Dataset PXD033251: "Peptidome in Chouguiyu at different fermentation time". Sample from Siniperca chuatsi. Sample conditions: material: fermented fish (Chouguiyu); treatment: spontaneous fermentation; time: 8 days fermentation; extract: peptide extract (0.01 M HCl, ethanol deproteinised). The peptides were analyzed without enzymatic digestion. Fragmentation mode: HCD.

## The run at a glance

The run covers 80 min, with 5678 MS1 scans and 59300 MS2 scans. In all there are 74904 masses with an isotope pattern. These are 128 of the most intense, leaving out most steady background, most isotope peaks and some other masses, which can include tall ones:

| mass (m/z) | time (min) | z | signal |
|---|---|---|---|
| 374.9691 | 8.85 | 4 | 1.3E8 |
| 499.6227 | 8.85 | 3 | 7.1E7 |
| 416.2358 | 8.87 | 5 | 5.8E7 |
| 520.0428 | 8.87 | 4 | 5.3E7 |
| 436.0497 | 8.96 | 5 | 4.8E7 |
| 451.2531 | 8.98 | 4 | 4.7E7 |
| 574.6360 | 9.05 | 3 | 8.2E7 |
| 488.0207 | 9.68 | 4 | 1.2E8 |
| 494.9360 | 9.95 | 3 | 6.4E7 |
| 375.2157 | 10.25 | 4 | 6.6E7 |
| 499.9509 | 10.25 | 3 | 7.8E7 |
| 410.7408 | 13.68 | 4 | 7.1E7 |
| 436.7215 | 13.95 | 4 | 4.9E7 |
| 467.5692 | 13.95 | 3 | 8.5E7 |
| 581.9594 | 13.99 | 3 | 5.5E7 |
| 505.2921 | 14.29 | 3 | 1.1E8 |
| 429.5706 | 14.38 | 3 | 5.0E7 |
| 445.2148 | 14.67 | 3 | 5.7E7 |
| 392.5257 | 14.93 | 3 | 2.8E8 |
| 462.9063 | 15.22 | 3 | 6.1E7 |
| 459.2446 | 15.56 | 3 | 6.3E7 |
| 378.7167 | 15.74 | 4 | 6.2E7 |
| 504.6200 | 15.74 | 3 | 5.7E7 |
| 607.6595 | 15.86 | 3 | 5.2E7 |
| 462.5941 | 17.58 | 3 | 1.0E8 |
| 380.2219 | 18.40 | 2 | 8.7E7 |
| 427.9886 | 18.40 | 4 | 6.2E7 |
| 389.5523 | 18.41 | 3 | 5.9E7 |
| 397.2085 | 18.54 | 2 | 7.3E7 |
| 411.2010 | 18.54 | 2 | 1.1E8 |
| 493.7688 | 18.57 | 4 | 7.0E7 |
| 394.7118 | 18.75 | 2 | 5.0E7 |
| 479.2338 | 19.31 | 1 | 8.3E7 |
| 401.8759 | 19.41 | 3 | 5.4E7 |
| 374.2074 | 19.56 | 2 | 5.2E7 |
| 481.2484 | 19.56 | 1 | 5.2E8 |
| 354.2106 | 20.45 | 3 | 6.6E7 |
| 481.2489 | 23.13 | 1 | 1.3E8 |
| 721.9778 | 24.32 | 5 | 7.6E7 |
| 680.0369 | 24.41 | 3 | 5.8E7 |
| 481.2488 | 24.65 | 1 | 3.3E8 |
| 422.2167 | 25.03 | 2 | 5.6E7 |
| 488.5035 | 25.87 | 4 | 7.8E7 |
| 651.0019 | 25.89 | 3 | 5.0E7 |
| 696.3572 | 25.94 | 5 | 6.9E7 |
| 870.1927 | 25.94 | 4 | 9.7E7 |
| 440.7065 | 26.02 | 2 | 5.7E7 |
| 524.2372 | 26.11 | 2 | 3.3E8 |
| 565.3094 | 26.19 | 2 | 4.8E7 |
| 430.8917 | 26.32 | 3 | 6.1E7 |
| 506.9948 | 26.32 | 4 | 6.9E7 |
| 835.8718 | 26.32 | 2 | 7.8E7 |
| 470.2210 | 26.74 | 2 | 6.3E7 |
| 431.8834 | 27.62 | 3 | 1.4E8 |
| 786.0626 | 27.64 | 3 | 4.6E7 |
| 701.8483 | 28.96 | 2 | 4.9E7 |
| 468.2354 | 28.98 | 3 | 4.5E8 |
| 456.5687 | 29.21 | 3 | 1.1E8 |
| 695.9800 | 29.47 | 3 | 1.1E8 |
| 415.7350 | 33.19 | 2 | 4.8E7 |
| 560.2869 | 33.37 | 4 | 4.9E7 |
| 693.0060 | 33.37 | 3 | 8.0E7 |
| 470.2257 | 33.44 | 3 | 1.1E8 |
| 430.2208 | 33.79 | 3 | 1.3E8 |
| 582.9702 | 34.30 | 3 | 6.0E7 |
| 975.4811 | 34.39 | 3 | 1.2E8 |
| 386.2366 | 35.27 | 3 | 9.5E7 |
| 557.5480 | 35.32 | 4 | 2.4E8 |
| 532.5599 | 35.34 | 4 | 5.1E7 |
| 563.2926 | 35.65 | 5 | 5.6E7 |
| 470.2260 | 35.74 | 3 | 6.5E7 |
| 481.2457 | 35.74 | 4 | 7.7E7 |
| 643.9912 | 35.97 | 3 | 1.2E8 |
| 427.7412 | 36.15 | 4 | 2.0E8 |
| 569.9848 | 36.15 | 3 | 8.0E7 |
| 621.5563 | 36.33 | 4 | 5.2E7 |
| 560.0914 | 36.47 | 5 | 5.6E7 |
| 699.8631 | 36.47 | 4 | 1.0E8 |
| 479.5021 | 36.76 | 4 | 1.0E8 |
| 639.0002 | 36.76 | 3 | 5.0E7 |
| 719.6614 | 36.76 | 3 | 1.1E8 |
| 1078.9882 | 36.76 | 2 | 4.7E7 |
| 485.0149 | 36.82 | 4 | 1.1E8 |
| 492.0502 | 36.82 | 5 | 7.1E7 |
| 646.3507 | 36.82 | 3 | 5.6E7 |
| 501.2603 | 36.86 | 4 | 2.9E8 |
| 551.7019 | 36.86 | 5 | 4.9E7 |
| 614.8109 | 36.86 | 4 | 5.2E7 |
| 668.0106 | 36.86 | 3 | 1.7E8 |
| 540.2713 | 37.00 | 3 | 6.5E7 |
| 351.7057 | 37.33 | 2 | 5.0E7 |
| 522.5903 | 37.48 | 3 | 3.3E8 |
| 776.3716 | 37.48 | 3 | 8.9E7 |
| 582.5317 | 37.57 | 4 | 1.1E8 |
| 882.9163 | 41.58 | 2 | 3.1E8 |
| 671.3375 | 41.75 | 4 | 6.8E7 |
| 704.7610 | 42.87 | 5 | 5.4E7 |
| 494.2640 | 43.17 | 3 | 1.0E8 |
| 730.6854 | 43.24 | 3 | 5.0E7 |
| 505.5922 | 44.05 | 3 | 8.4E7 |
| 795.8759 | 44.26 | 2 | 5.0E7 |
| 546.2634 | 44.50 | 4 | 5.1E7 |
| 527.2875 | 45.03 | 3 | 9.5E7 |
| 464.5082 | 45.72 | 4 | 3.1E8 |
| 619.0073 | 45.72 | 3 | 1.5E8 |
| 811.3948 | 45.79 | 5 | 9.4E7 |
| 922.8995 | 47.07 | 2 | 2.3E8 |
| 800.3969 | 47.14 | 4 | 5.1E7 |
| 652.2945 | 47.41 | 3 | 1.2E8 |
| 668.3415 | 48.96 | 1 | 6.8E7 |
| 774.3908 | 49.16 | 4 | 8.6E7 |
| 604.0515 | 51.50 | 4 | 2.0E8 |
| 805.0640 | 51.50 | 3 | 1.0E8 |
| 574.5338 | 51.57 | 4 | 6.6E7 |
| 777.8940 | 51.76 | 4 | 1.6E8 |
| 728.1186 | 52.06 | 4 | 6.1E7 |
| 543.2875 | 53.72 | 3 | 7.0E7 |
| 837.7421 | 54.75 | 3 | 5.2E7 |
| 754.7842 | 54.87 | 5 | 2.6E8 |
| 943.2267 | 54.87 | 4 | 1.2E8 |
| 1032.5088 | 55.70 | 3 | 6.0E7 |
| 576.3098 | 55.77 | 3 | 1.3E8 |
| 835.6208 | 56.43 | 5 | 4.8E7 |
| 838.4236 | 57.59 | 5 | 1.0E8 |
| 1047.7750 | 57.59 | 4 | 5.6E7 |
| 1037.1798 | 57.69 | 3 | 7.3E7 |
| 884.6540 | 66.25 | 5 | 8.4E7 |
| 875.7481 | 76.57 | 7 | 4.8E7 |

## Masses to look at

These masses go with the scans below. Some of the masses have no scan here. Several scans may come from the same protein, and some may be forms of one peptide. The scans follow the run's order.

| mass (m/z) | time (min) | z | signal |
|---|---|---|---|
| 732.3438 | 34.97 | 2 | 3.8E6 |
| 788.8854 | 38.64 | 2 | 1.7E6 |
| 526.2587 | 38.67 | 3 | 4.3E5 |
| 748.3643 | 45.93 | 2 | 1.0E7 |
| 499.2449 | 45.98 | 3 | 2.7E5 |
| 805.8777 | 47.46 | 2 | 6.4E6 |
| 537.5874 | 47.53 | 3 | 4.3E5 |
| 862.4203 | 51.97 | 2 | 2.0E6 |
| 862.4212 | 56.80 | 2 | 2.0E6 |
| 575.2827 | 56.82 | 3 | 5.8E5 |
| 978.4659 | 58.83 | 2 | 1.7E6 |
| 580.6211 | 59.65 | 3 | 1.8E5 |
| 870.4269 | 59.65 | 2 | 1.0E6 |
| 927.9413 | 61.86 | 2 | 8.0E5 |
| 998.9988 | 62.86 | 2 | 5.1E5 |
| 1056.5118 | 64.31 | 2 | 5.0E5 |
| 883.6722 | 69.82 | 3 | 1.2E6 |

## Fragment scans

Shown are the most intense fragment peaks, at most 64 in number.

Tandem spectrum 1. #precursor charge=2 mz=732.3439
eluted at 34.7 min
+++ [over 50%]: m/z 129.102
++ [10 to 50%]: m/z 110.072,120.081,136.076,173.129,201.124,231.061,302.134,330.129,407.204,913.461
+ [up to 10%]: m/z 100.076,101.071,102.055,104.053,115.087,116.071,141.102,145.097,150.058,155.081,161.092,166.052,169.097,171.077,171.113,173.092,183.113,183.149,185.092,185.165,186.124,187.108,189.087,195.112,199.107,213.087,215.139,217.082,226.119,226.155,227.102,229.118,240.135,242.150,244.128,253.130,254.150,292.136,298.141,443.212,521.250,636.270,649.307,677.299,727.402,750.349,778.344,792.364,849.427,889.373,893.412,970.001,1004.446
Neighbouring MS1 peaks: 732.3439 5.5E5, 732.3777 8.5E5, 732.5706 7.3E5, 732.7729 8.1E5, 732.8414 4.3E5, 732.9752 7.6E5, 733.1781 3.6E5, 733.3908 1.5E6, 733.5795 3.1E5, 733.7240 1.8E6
Sequence: DDVIQTGVDNPGHP
Probability: 0.99
Alternatives: none found
From: creatine kinase (C7ASM1, Siniperca chuatsi)
Marked peaks: y1 (116.07); y2 (253.13); y4 (407.20); y5 (521.25); y6 (636.27); y8 (792.36); y9 (893.41); b2 (231.06); b3 (330.13); b4 (443.21); y10-NH3 (1004.45); a3 (302.13); Imm-Q (101.07); Imm-H (110.07)

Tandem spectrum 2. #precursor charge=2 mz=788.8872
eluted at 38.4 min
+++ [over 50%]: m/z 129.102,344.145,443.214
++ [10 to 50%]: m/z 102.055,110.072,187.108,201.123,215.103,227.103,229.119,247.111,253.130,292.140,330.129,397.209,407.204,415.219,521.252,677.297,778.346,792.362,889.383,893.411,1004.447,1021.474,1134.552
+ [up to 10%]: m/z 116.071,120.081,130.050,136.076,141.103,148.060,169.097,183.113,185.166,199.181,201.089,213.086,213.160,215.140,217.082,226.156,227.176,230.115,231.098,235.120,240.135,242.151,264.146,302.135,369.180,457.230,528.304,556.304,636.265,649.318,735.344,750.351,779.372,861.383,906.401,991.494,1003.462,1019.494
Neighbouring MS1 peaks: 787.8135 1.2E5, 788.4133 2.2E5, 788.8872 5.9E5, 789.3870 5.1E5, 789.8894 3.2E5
Against scan 1, the neutral mass is about 113.09 Da heavier. Recurring here: scan 1's y1, y2, y4, y5, y8 and y9. Shifted by that mass: that scan's b2 to 344.15 (b3 here), b3 to 443.21 (b4 here).
Sequence: LDDVIQTGVDNPGHP
Probability: 0.99
Alternatives: none found
From: creatine kinase (C7ASM1, Siniperca chuatsi)
Marked peaks: y1 (116.07); y2 (253.13); y4 (407.20); y5 (521.25); y7 (735.34); y8 (792.36); y9 (893.41); y10 (1021.47); y11 (1134.55); b2 (229.12); b3 (344.15); b4 (443.21); y2-H2O (235.12); y3-H2O (292.14); y10-H2O (1003.46); y10-NH3 (1004.45); a2 (201.12); a4 (415.22); internal VI-CO (185.17); internal DV-CO (187.11); internal VI (213.16); internal DV (215.10); internal QT (230.12); internal IQ (242.15); internal DDV (330.13); Imm-H (110.07)

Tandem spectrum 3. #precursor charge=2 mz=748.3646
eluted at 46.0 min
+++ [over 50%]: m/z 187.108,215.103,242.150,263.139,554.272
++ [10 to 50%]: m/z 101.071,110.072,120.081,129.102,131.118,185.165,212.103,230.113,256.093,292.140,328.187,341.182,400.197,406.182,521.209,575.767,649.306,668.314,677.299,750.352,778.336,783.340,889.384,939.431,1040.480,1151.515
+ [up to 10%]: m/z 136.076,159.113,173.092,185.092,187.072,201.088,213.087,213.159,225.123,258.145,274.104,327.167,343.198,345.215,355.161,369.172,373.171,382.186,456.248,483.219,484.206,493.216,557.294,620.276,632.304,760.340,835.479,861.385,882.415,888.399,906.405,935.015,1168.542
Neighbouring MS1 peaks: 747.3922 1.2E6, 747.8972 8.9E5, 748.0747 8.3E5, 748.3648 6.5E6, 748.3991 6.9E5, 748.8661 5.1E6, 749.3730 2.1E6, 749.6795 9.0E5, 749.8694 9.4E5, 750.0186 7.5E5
Sequence: DVIQTGVDNPGHPF
Probability: 0.99
Alternatives: none found
From: creatine kinase (C7ASM1, Siniperca chuatsi)
Marked peaks: y2 (263.14); y3 (400.20); y5 (554.27); y6 (668.31); y7 (783.34); y8 (882.42); y9 (939.43); y10 (1040.48); y11 (1168.54); b2 (215.10); b3 (328.19); b4 (456.25); b5 (557.29); y3-H2O (382.19); y11-NH3 (1151.52); y11-H2O++ (575.77); y12-H2O++ (632.30); a2 (187.11); internal VI-CO (185.17); internal NP (212.10); internal VI (213.16); internal QT (230.11); internal IQ (242.15); internal TGV (258.15); internal PGH (292.14); internal IQT (343.20); internal TGVD (373.17); internal NPGH (406.18); Imm-Q (101.07); Imm-H (110.07); Imm-F (120.08)

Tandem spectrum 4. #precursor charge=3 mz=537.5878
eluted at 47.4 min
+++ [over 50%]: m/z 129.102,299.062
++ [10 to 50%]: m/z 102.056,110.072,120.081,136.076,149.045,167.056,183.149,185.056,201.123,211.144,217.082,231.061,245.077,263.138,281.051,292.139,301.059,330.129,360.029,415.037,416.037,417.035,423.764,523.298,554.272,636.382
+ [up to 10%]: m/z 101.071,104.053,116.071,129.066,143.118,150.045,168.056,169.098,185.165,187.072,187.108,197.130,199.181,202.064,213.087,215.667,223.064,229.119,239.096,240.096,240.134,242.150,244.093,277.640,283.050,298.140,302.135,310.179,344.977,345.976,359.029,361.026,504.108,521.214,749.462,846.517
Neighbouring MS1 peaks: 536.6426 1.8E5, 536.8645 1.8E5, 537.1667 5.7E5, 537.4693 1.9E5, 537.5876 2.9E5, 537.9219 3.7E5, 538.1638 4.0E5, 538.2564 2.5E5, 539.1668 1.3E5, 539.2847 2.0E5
Relative to scan 3, this peptide measures about 115.03 Da heavier. Recurring here: that scan's y2 and y5. Shifted by that mass: that scan's b2 to 330.13 (b3 here).
Sequence: DDVIQTGVDNPGHPF
Probability: 0.90
Alternatives: none found
From: creatine kinase (C7ASM1, Siniperca chuatsi)
Marked peaks: y2 (263.14); y5 (554.27); y5++ (277.64); b2 (231.06); b3 (330.13); a3 (302.14); Imm-Q (101.07); Imm-H (110.07); Imm-F (120.08)

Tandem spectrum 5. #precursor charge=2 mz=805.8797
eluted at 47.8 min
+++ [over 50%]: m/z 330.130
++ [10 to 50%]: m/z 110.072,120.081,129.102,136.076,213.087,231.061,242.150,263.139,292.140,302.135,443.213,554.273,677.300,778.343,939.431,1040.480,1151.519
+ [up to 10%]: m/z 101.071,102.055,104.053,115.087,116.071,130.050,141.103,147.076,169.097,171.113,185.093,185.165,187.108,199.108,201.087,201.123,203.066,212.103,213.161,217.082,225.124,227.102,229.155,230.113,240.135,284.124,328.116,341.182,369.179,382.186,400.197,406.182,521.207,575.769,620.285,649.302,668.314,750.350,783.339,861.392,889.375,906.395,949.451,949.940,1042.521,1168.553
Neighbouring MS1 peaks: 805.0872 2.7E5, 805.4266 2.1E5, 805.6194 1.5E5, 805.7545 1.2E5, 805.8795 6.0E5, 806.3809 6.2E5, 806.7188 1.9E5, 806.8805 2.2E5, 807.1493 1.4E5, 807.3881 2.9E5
Same neutral mass as scan 4, at another charge and at about the same time. Shared peaks include that scan's b2, b3, y2 and y5.
Sequence: DDVIQTGVDNPGHPF
Probability: 0.99
Alternatives: none found
From: creatine kinase (C7ASM1, Siniperca chuatsi)
Marked peaks: y2 (263.14); y3 (400.20); y5 (554.27); y6 (668.31); y7 (783.34); y9 (939.43); y10 (1040.48); b2 (231.06); b3 (330.13); b4 (443.21); y3-H2O (382.19); y11-NH3 (1151.52); y11-H2O++ (575.77); a2 (203.07); a3 (302.14); internal VI-CO (185.17); internal NP (212.10); internal VI (213.16); internal QT (230.11); internal IQ (242.15); internal PGH (292.14); internal NPGH (406.18); Imm-Q (101.07); Imm-H (110.07); Imm-F (120.08)

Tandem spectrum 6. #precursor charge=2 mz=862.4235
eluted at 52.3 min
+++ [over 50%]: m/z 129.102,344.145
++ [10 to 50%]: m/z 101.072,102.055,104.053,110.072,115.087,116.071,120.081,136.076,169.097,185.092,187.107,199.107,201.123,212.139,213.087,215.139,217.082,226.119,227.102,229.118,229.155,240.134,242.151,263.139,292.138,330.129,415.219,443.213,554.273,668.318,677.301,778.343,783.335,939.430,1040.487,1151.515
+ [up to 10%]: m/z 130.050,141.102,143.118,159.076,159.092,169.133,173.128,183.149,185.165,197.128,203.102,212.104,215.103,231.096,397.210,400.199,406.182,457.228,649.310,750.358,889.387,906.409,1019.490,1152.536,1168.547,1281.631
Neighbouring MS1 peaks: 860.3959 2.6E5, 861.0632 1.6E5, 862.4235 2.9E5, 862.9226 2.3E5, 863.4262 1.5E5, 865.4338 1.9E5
Compared with scan 5, the neutral mass is about 113.09 Da heavier. Shared peaks include that scan's y2, y3, y5, y6, y7, y9 and y10. Moved by the same mass: that scan's b2 to 344.15 (b3 here), b3 to 443.21 (b4 here).
Sequence: LDDVIQTGVDNPGHPF
Probability: 0.99
Alternatives: none found
From: creatine kinase (C7ASM1, Siniperca chuatsi)
Marked peaks: y2 (263.14); y3 (400.20); y4 (457.23); y5 (554.27); y6 (668.32); y7 (783.34); y9 (939.43); y10 (1040.49); y11 (1168.55); y12 (1281.63); b2 (229.12); b3 (344.15); b4 (443.21); y11-NH3 (1151.52); b11-H2O (1152.54); a2 (201.12); a4 (415.22); internal PGH (292.14); internal DDV (330.13); internal NPGH (406.18); Imm-Q (101.07); Imm-H (110.07); Imm-F (120.08)

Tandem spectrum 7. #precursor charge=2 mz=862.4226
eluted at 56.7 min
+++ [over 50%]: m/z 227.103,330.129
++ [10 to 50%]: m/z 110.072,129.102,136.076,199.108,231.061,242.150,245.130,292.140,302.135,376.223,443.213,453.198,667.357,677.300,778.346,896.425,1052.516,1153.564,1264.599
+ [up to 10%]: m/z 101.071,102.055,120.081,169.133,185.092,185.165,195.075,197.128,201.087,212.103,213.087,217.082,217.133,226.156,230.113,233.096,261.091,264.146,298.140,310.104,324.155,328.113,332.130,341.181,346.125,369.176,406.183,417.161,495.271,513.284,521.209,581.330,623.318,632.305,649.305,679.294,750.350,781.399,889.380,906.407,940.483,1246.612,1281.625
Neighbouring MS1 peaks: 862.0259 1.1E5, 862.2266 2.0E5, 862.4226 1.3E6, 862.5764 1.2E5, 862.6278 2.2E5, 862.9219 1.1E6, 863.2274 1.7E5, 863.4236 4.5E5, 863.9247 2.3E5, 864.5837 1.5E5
Relative to scan 5, this peptide measures about 113.09 Da heavier. Recurring here: that scan's b2, b3 and b4. Moved by the same mass: scan 5's y2 to 376.22 (y3 here), y3 to 513.28 (y4 here), y5 to 667.36 (y6 here), y6 to 781.40 (y7 here), y7 to 896.43 (y8 here).
Sequence: DDVIQTGVDNPGHPFI
Probability: 0.99
Alternatives: none found
From: creatine kinase (C7ASM1, Siniperca chuatsi)
Marked peaks: y3 (376.22); y4 (513.28); y6 (667.36); y7 (781.40); y8 (896.43); y10 (1052.52); y11 (1153.56); y12 (1281.63); b2 (231.06); b3 (330.13); b4 (443.21); y4-H2O (495.27); y12-NH3 (1264.60); y12-H2O++ (632.31); a3 (302.14); internal NP (212.10); internal PF-CO (217.13); internal QT (230.11); internal IQ (242.15); internal PF (245.13); internal PGH (292.14); internal NPGH (406.18); Imm-Q (101.07); Imm-H (110.07); Imm-F (120.08)

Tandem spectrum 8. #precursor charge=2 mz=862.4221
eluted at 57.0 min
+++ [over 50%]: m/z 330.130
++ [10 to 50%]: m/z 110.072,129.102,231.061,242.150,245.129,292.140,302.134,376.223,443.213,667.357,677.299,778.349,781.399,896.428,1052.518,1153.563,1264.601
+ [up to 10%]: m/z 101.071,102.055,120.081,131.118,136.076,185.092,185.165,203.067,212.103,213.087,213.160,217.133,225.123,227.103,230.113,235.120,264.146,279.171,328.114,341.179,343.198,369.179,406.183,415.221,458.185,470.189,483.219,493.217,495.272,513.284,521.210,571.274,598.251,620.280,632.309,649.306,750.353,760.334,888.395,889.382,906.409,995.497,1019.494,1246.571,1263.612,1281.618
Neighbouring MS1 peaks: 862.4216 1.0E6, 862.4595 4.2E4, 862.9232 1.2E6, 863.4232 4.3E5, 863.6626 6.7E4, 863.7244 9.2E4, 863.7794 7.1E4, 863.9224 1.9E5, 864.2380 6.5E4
The same precursor as scan 7 and at about the same time. The peaks in common include that scan's y3, y4, y6, y7, y8, y10, y11 and y12.
Sequence: DDVIQTGVDNPGHPFI
Probability: 0.99
Alternatives: none found
From: creatine kinase (C7ASM1, Siniperca chuatsi)
Marked peaks: y2 (279.17); y3 (376.22); y4 (513.28); y6 (667.36); y7 (781.40); y8 (896.43); y9 (995.50); y10 (1052.52); y11 (1153.56); y12 (1281.62); b2 (231.06); b3 (330.13); b4 (443.21); b5 (571.27); y4-H2O (495.27); y12-H2O (1263.61); y12-NH3 (1264.60); y12-H2O++ (632.31); a2 (203.07); a3 (302.13); a4 (415.22); internal VI-CO (185.17); internal NP (212.10); internal VI (213.16); internal PF-CO (217.13); internal QT (230.11); internal HP (235.12); internal IQ (242.15); internal PF (245.13); internal PGH (292.14); internal IQT (343.20); internal NPGH (406.18); Imm-Q (101.07); Imm-H (110.07); Imm-F (120.08)

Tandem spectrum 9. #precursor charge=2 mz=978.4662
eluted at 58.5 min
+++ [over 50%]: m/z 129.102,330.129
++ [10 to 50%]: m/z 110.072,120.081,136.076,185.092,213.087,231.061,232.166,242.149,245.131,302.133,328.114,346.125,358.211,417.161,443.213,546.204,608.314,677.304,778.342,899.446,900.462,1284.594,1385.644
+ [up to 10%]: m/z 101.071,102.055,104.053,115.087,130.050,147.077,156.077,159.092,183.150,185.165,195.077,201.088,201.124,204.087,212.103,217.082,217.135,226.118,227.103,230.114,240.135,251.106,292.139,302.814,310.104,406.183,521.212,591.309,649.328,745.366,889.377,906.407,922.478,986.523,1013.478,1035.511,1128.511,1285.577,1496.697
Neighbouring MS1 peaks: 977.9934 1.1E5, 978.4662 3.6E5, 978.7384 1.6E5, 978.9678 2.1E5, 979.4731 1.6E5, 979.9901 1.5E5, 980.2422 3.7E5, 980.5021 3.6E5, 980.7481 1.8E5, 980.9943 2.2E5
Against scan 7, this peptide measures about 232.09 Da heavier. The peaks in common include scan 7's b2, b3 and b4. Shifted by that mass: that scan's y3 to 608.31 (y5 here), y4 to 745.37 (y6 here), y6 to 899.45 (y8 here), y7 to 1013.48 (y9 here), y8 to 1128.51 (y10 here).
Sequence: DDVIQTGVDNPGHPFIMT
Probability: 0.99
Alternatives: none found
From: creatine kinase (C7ASM1, Siniperca chuatsi)
Marked peaks: y2 (251.11); y5 (608.31); y6 (745.37); y8 (899.45); y9 (1013.48); y10 (1128.51); y12 (1284.59); y13 (1385.64); b2 (231.06); b3 (330.13); b4 (443.21); y1-H2O (102.06); y14-NH3 (1496.70); a3 (302.13); internal PGH (292.14); internal PFI (358.21); internal NPGH (406.18); Imm-Q (101.07); Imm-M (104.05); Imm-H (110.07); Imm-F (120.08)

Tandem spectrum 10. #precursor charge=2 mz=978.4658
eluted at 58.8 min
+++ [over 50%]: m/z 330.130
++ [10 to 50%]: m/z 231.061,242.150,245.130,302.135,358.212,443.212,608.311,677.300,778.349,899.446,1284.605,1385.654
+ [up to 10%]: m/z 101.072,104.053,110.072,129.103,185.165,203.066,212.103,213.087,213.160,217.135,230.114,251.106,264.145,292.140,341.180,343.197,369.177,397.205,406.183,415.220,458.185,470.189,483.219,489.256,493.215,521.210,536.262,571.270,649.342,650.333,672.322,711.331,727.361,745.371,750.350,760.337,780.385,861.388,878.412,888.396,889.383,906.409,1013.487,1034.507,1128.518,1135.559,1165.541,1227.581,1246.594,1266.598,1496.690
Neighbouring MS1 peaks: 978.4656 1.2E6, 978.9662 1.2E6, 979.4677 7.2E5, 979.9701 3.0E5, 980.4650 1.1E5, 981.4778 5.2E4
Same precursor as scan 9 and at about the same time. Recurring here: that scan's y2, y5, y6, y8, y9, y10, y12 and y13.
Sequence: DDVIQTGVDNPGHPFIMT
Probability: 0.99
Alternatives: none found
From: creatine kinase (C7ASM1, Siniperca chuatsi)
Marked peaks: y2 (251.11); y5 (608.31); y6 (745.37); y8 (899.45); y9 (1013.49); y10 (1128.52); y11 (1227.58); y12 (1284.61); y13 (1385.65); b2 (231.06); b3 (330.13); b4 (443.21); b5 (571.27); b6 (672.32); y6-H2O (727.36); y12-H2O (1266.60); y14-NH3 (1496.69); b7-H2O (711.33); a2 (203.07); a3 (302.14); a4 (415.22); internal VI-CO (185.17); internal NP (212.10); internal VI (213.16); internal PF-CO (217.14); internal QT (230.11); internal IQ (242.15); internal PF (245.13); internal PGH (292.14); internal IQT (343.20); internal PFI (358.21); internal NPGH (406.18); internal PFIM (489.26); internal PGHPF (536.26); internal PGHPFI (649.34); Imm-Q (101.07); Imm-M (104.05); Imm-H (110.07)

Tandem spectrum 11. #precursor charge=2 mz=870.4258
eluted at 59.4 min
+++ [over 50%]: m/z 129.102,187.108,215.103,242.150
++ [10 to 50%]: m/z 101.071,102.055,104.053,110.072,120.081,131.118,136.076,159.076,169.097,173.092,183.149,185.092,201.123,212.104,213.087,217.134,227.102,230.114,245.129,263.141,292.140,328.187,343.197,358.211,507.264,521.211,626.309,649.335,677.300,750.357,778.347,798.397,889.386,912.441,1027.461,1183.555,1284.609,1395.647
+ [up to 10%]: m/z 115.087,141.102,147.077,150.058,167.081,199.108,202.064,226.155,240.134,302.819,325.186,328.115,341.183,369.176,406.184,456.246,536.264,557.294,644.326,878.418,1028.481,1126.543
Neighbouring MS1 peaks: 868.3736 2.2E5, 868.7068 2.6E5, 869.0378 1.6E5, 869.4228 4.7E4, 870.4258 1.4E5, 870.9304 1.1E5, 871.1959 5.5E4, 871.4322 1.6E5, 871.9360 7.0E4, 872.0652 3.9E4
Against scan 3, the neutral mass is about 244.12 Da heavier. The peaks in common include scan 3's b2, b3, b4 and b5. Moved by the same mass: that scan's y2 to 507.26 (y4 here), y3 to 644.33 (y5 here), y5 to 798.40 (y7 here), y6 to 912.44 (y8 here), y7 to 1027.46 (y9 here).
Sequence: DVIQTGVDNPGHPFIM
Probability: 0.99
Alternatives: none found
From: creatine kinase (C7ASM1, Siniperca chuatsi)
Marked peaks: y1 (150.06); y2 (263.14); y4 (507.26); y5 (644.33); y7 (798.40); y8 (912.44); y9 (1027.46); y10 (1126.54); y11 (1183.56); y12 (1284.61); b2 (215.10); b3 (328.19); b4 (456.25); b5 (557.29); y13-NH3 (1395.65); a2 (187.11); internal TG (159.08); internal NP (212.10); internal PF-CO (217.13); internal QT (230.11); internal IQ (242.15); internal PF (245.13); internal PGH (292.14); internal IQT-H2O (325.19); internal IQT (343.20); internal PFI (358.21); internal NPGH (406.18); internal PGHPF (536.26); Imm-Q (101.07); Imm-M (104.05); Imm-H (110.07); Imm-F (120.08)

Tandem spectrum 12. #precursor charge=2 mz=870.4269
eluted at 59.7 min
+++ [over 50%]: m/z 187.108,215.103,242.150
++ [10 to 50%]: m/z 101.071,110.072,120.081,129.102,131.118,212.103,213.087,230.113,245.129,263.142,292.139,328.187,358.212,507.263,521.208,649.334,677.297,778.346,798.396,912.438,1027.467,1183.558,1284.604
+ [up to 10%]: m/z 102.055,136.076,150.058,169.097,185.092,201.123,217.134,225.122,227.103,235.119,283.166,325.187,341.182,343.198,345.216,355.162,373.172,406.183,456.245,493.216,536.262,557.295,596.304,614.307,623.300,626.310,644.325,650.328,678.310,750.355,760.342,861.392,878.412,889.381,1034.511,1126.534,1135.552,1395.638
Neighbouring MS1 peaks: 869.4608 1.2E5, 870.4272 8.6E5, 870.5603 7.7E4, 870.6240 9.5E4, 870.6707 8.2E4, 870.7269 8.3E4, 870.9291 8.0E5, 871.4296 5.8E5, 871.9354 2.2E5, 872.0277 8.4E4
Same precursor as scan 11 and at about the same time. Shared peaks include scan 11's y4, y5, y7, y8, y9, y10, y11 and y12.
Sequence: DVIQTGVDNPGHPFIM
Probability: 0.99
Alternatives: none found
From: creatine kinase (C7ASM1, Siniperca chuatsi)
Marked peaks: y1 (150.06); y2 (263.14); y4 (507.26); y5 (644.33); y7 (798.40); y8 (912.44); y9 (1027.47); y10 (1126.53); y11 (1183.56); y12 (1284.60); b2 (215.10); b3 (328.19); b4 (456.25); b5 (557.30); y13-NH3 (1395.64); b6-H2O (596.30); a2 (187.11); internal NP (212.10); internal PF-CO (217.13); internal QT (230.11); internal HP (235.12); internal IQ (242.15); internal PF (245.13); internal PGH (292.14); internal IQT-H2O (325.19); internal IQT (343.20); internal PFI (358.21); internal TGVD (373.17); internal NPGH (406.18); internal PGHPF (536.26); Imm-Q (101.07); Imm-H (110.07); Imm-F (120.08)

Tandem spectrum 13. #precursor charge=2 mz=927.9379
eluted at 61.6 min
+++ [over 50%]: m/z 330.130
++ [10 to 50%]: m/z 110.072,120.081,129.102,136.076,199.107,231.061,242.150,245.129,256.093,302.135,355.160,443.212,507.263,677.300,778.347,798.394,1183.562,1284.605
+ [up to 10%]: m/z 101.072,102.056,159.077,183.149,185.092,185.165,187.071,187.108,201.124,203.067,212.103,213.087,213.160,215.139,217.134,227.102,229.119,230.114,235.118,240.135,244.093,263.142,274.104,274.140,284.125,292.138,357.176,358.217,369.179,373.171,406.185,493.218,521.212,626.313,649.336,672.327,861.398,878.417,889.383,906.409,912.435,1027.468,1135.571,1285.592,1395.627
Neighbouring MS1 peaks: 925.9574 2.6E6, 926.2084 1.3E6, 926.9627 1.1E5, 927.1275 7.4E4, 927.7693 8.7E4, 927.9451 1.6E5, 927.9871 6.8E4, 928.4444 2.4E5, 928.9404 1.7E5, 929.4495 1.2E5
Relative to scan 10, the neutral mass is about 101.06 Da lighter. Recurring here: scan 10's b2, b3, b4 and b6. Shifted by that mass: that scan's y5 to 507.26 (y4 here), y8 to 798.39 (y7 here), y9 to 912.44 (y8 here), y10 to 1027.47 (y9 here), y12 to 1183.56 (y11 here).
Sequence: DDVIQTGVDNPGHPFIM
Probability: 0.99
Alternatives: none found
From: creatine kinase (C7ASM1, Siniperca chuatsi)
Marked peaks: y2 (263.14); y4 (507.26); y7 (798.39); y8 (912.44); y9 (1027.47); y11 (1183.56); y12 (1284.61); b2 (231.06); b3 (330.13); b4 (443.21); b6 (672.33); y13-NH3 (1395.63); a2 (203.07); a3 (302.14); internal TG (159.08); internal VI-CO (185.17); internal NP (212.10); internal VI (213.16); internal PF-CO (217.13); internal QT (230.11); internal HP (235.12); internal IQ (242.15); internal PF (245.13); internal PGH (292.14); internal TGVD (373.17); internal NPGH (406.19); Imm-Q (101.07); Imm-H (110.07); Imm-F (120.08)

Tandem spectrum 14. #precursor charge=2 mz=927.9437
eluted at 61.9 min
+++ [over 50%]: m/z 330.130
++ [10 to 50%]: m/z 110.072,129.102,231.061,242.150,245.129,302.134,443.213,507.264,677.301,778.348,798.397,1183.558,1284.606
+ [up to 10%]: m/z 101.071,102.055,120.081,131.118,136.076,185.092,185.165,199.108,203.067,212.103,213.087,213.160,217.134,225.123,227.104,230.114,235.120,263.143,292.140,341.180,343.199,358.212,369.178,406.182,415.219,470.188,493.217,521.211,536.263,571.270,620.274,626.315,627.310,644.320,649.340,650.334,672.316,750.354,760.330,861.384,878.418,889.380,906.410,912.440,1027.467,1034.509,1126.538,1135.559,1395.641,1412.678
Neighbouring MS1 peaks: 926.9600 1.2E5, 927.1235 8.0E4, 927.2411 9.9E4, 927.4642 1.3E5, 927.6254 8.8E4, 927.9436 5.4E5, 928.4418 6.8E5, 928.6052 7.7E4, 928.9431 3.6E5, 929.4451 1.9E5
The same precursor as scan 13 and at about the same time. Shared peaks include that scan's b6, y2, y4, y7, y8, y9, y11 and y12.
Sequence: DDVIQTGVDNPGHPFIM
Probability: 0.99
Alternatives: none found
From: creatine kinase (C7ASM1, Siniperca chuatsi)
Marked peaks: y2 (263.14); y4 (507.26); y5 (644.32); y7 (798.40); y8 (912.44); y9 (1027.47); y10 (1126.54); y11 (1183.56); y12 (1284.61); b2 (231.06); b3 (330.13); b4 (443.21); b5 (571.27); b6 (672.32); y13-NH3 (1395.64); a2 (203.07); a3 (302.13); a4 (415.22); internal VI-CO (185.17); internal NP (212.10); internal VI (213.16); internal PF-CO (217.13); internal QT (230.11); internal HP (235.12); internal IQ (242.15); internal PF (245.13); internal PGH (292.14); internal IQT (343.20); internal PFI (358.21); internal NPGH (406.18); internal PGHPF (536.26); Imm-Q (101.07); Imm-H (110.07); Imm-F (120.08)

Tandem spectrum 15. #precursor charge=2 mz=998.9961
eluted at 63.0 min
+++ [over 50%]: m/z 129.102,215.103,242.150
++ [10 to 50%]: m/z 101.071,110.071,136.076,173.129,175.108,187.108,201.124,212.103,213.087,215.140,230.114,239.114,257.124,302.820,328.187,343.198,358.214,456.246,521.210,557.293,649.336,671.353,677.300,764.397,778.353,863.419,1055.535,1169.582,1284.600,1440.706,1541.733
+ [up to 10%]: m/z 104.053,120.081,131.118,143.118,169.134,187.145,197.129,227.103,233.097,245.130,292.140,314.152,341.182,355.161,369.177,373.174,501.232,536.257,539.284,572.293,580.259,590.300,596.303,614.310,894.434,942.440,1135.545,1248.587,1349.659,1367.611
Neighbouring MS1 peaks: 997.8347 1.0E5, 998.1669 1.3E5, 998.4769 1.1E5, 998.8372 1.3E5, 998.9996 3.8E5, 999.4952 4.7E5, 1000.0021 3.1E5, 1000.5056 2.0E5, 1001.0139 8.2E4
Compared with scan 12, the neutral mass is about 257.14 Da heavier. Shared peaks include that scan's b2, b3, b4 and b5. Shifted by that mass: that scan's y4 to 764.40 (y7 here), y7 to 1055.54 (y10 here), y8 to 1169.58 (y11 here), y9 to 1284.60 (y12 here), y11 to 1440.71 (y14 here).
Sequence: DVIQTGVDNPGHPFIMTVG
Probability: 0.99
Alternatives: none found
From: creatine kinase (C7ASM1, Siniperca chuatsi)
Marked peaks: y2 (175.11); y7 (764.40); y10 (1055.54); y11 (1169.58); y12 (1284.60); y14 (1440.71); y15 (1541.73); b2 (215.10); b3 (328.19); b4 (456.25); b5 (557.29); b6 (614.31); b9 (942.44); y6-H2O (649.34); b5-H2O (539.28); b6-H2O (596.30); a2 (187.11); internal TV-CO (173.13); internal TV (201.12); internal NP (212.10); internal QT (230.11); internal MT (233.10); internal IQ (242.15); internal PF (245.13); internal PGH (292.14); internal IQT (343.20); internal PFI (358.21); internal TGVD (373.17); internal PFIMT (590.30); Imm-Q (101.07); Imm-M (104.05); Imm-H (110.07); Imm-F (120.08)

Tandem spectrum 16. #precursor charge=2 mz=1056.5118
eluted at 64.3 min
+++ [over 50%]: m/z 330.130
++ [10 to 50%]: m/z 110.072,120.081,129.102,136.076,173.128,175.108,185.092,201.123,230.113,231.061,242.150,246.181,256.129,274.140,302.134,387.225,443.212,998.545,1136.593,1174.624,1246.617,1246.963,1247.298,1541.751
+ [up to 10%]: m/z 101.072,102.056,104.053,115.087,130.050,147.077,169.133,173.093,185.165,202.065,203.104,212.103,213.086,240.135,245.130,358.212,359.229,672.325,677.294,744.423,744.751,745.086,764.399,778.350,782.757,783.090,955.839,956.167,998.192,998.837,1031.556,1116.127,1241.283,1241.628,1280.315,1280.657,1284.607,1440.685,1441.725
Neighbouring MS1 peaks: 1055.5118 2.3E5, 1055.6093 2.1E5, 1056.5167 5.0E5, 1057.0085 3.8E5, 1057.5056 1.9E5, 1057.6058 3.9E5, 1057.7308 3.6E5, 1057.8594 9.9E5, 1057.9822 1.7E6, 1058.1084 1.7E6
Against scan 15, the neutral mass is about 115.03 Da heavier. Shared peaks include scan 15's y2, y7, y12, y14 and y15. Shifted by that mass: that scan's b2 to 330.13 (b3 here), b3 to 443.21 (b4 here), b5 to 672.33 (b6 here).
Sequence: DDVIQTGVDNPGHPFIMTVG
Probability: 0.90
Alternatives: none found
From: creatine kinase (C7ASM1, Siniperca chuatsi)
Marked peaks: y2 (175.11); y7 (764.40); y12 (1284.61); y14 (1440.69); y15 (1541.75); b2 (231.06); b3 (330.13); b4 (443.21); b6 (672.33); a3 (302.13); internal PFI (358.21); Imm-Q (101.07); Imm-M (104.05); Imm-H (110.07); Imm-F (120.08)

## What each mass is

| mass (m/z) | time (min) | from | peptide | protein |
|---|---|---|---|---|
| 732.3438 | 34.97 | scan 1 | DDVIQTGVDNPGHP | creatine kinase (C7ASM1) |
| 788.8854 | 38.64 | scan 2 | LDDVIQTGVDNPGHP | creatine kinase (C7ASM1) |
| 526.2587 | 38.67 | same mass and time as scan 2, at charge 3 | LDDVIQTGVDNPGHP | creatine kinase (C7ASM1) |
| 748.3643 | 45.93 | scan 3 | DVIQTGVDNPGHPF | creatine kinase (C7ASM1) |
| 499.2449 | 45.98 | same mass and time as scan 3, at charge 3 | DVIQTGVDNPGHPF | creatine kinase (C7ASM1) |
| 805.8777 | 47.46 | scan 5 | DDVIQTGVDNPGHPF | creatine kinase (C7ASM1) |
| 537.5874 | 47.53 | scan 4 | DDVIQTGVDNPGHPF | creatine kinase (C7ASM1) |
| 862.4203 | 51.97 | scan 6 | LDDVIQTGVDNPGHPF | creatine kinase (C7ASM1) |
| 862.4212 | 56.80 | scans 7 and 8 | DDVIQTGVDNPGHPFI | creatine kinase (C7ASM1) |
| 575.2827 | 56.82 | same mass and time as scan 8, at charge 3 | DDVIQTGVDNPGHPFI | creatine kinase (C7ASM1) |
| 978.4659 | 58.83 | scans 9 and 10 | DDVIQTGVDNPGHPFIMT | creatine kinase (C7ASM1) |
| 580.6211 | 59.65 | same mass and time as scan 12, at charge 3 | DVIQTGVDNPGHPFIM | creatine kinase (C7ASM1) |
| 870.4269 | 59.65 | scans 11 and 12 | DVIQTGVDNPGHPFIM | creatine kinase (C7ASM1) |
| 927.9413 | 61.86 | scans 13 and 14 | DDVIQTGVDNPGHPFIM | creatine kinase (C7ASM1) |
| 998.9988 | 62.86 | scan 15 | DVIQTGVDNPGHPFIMTVG | creatine kinase (C7ASM1) |
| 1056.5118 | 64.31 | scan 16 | DDVIQTGVDNPGHPFIMTVG | creatine kinase (C7ASM1) |
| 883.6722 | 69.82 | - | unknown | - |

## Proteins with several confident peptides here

- Scans 1, 2, 3, 4, 5, 6, 7, 8, 9, 10, 11, 12, 13, 14, 15 and 16: 11 peptides of creatine kinase (C7ASM1, Siniperca chuatsi). These scans cover residues 53-73 of its 381 residues.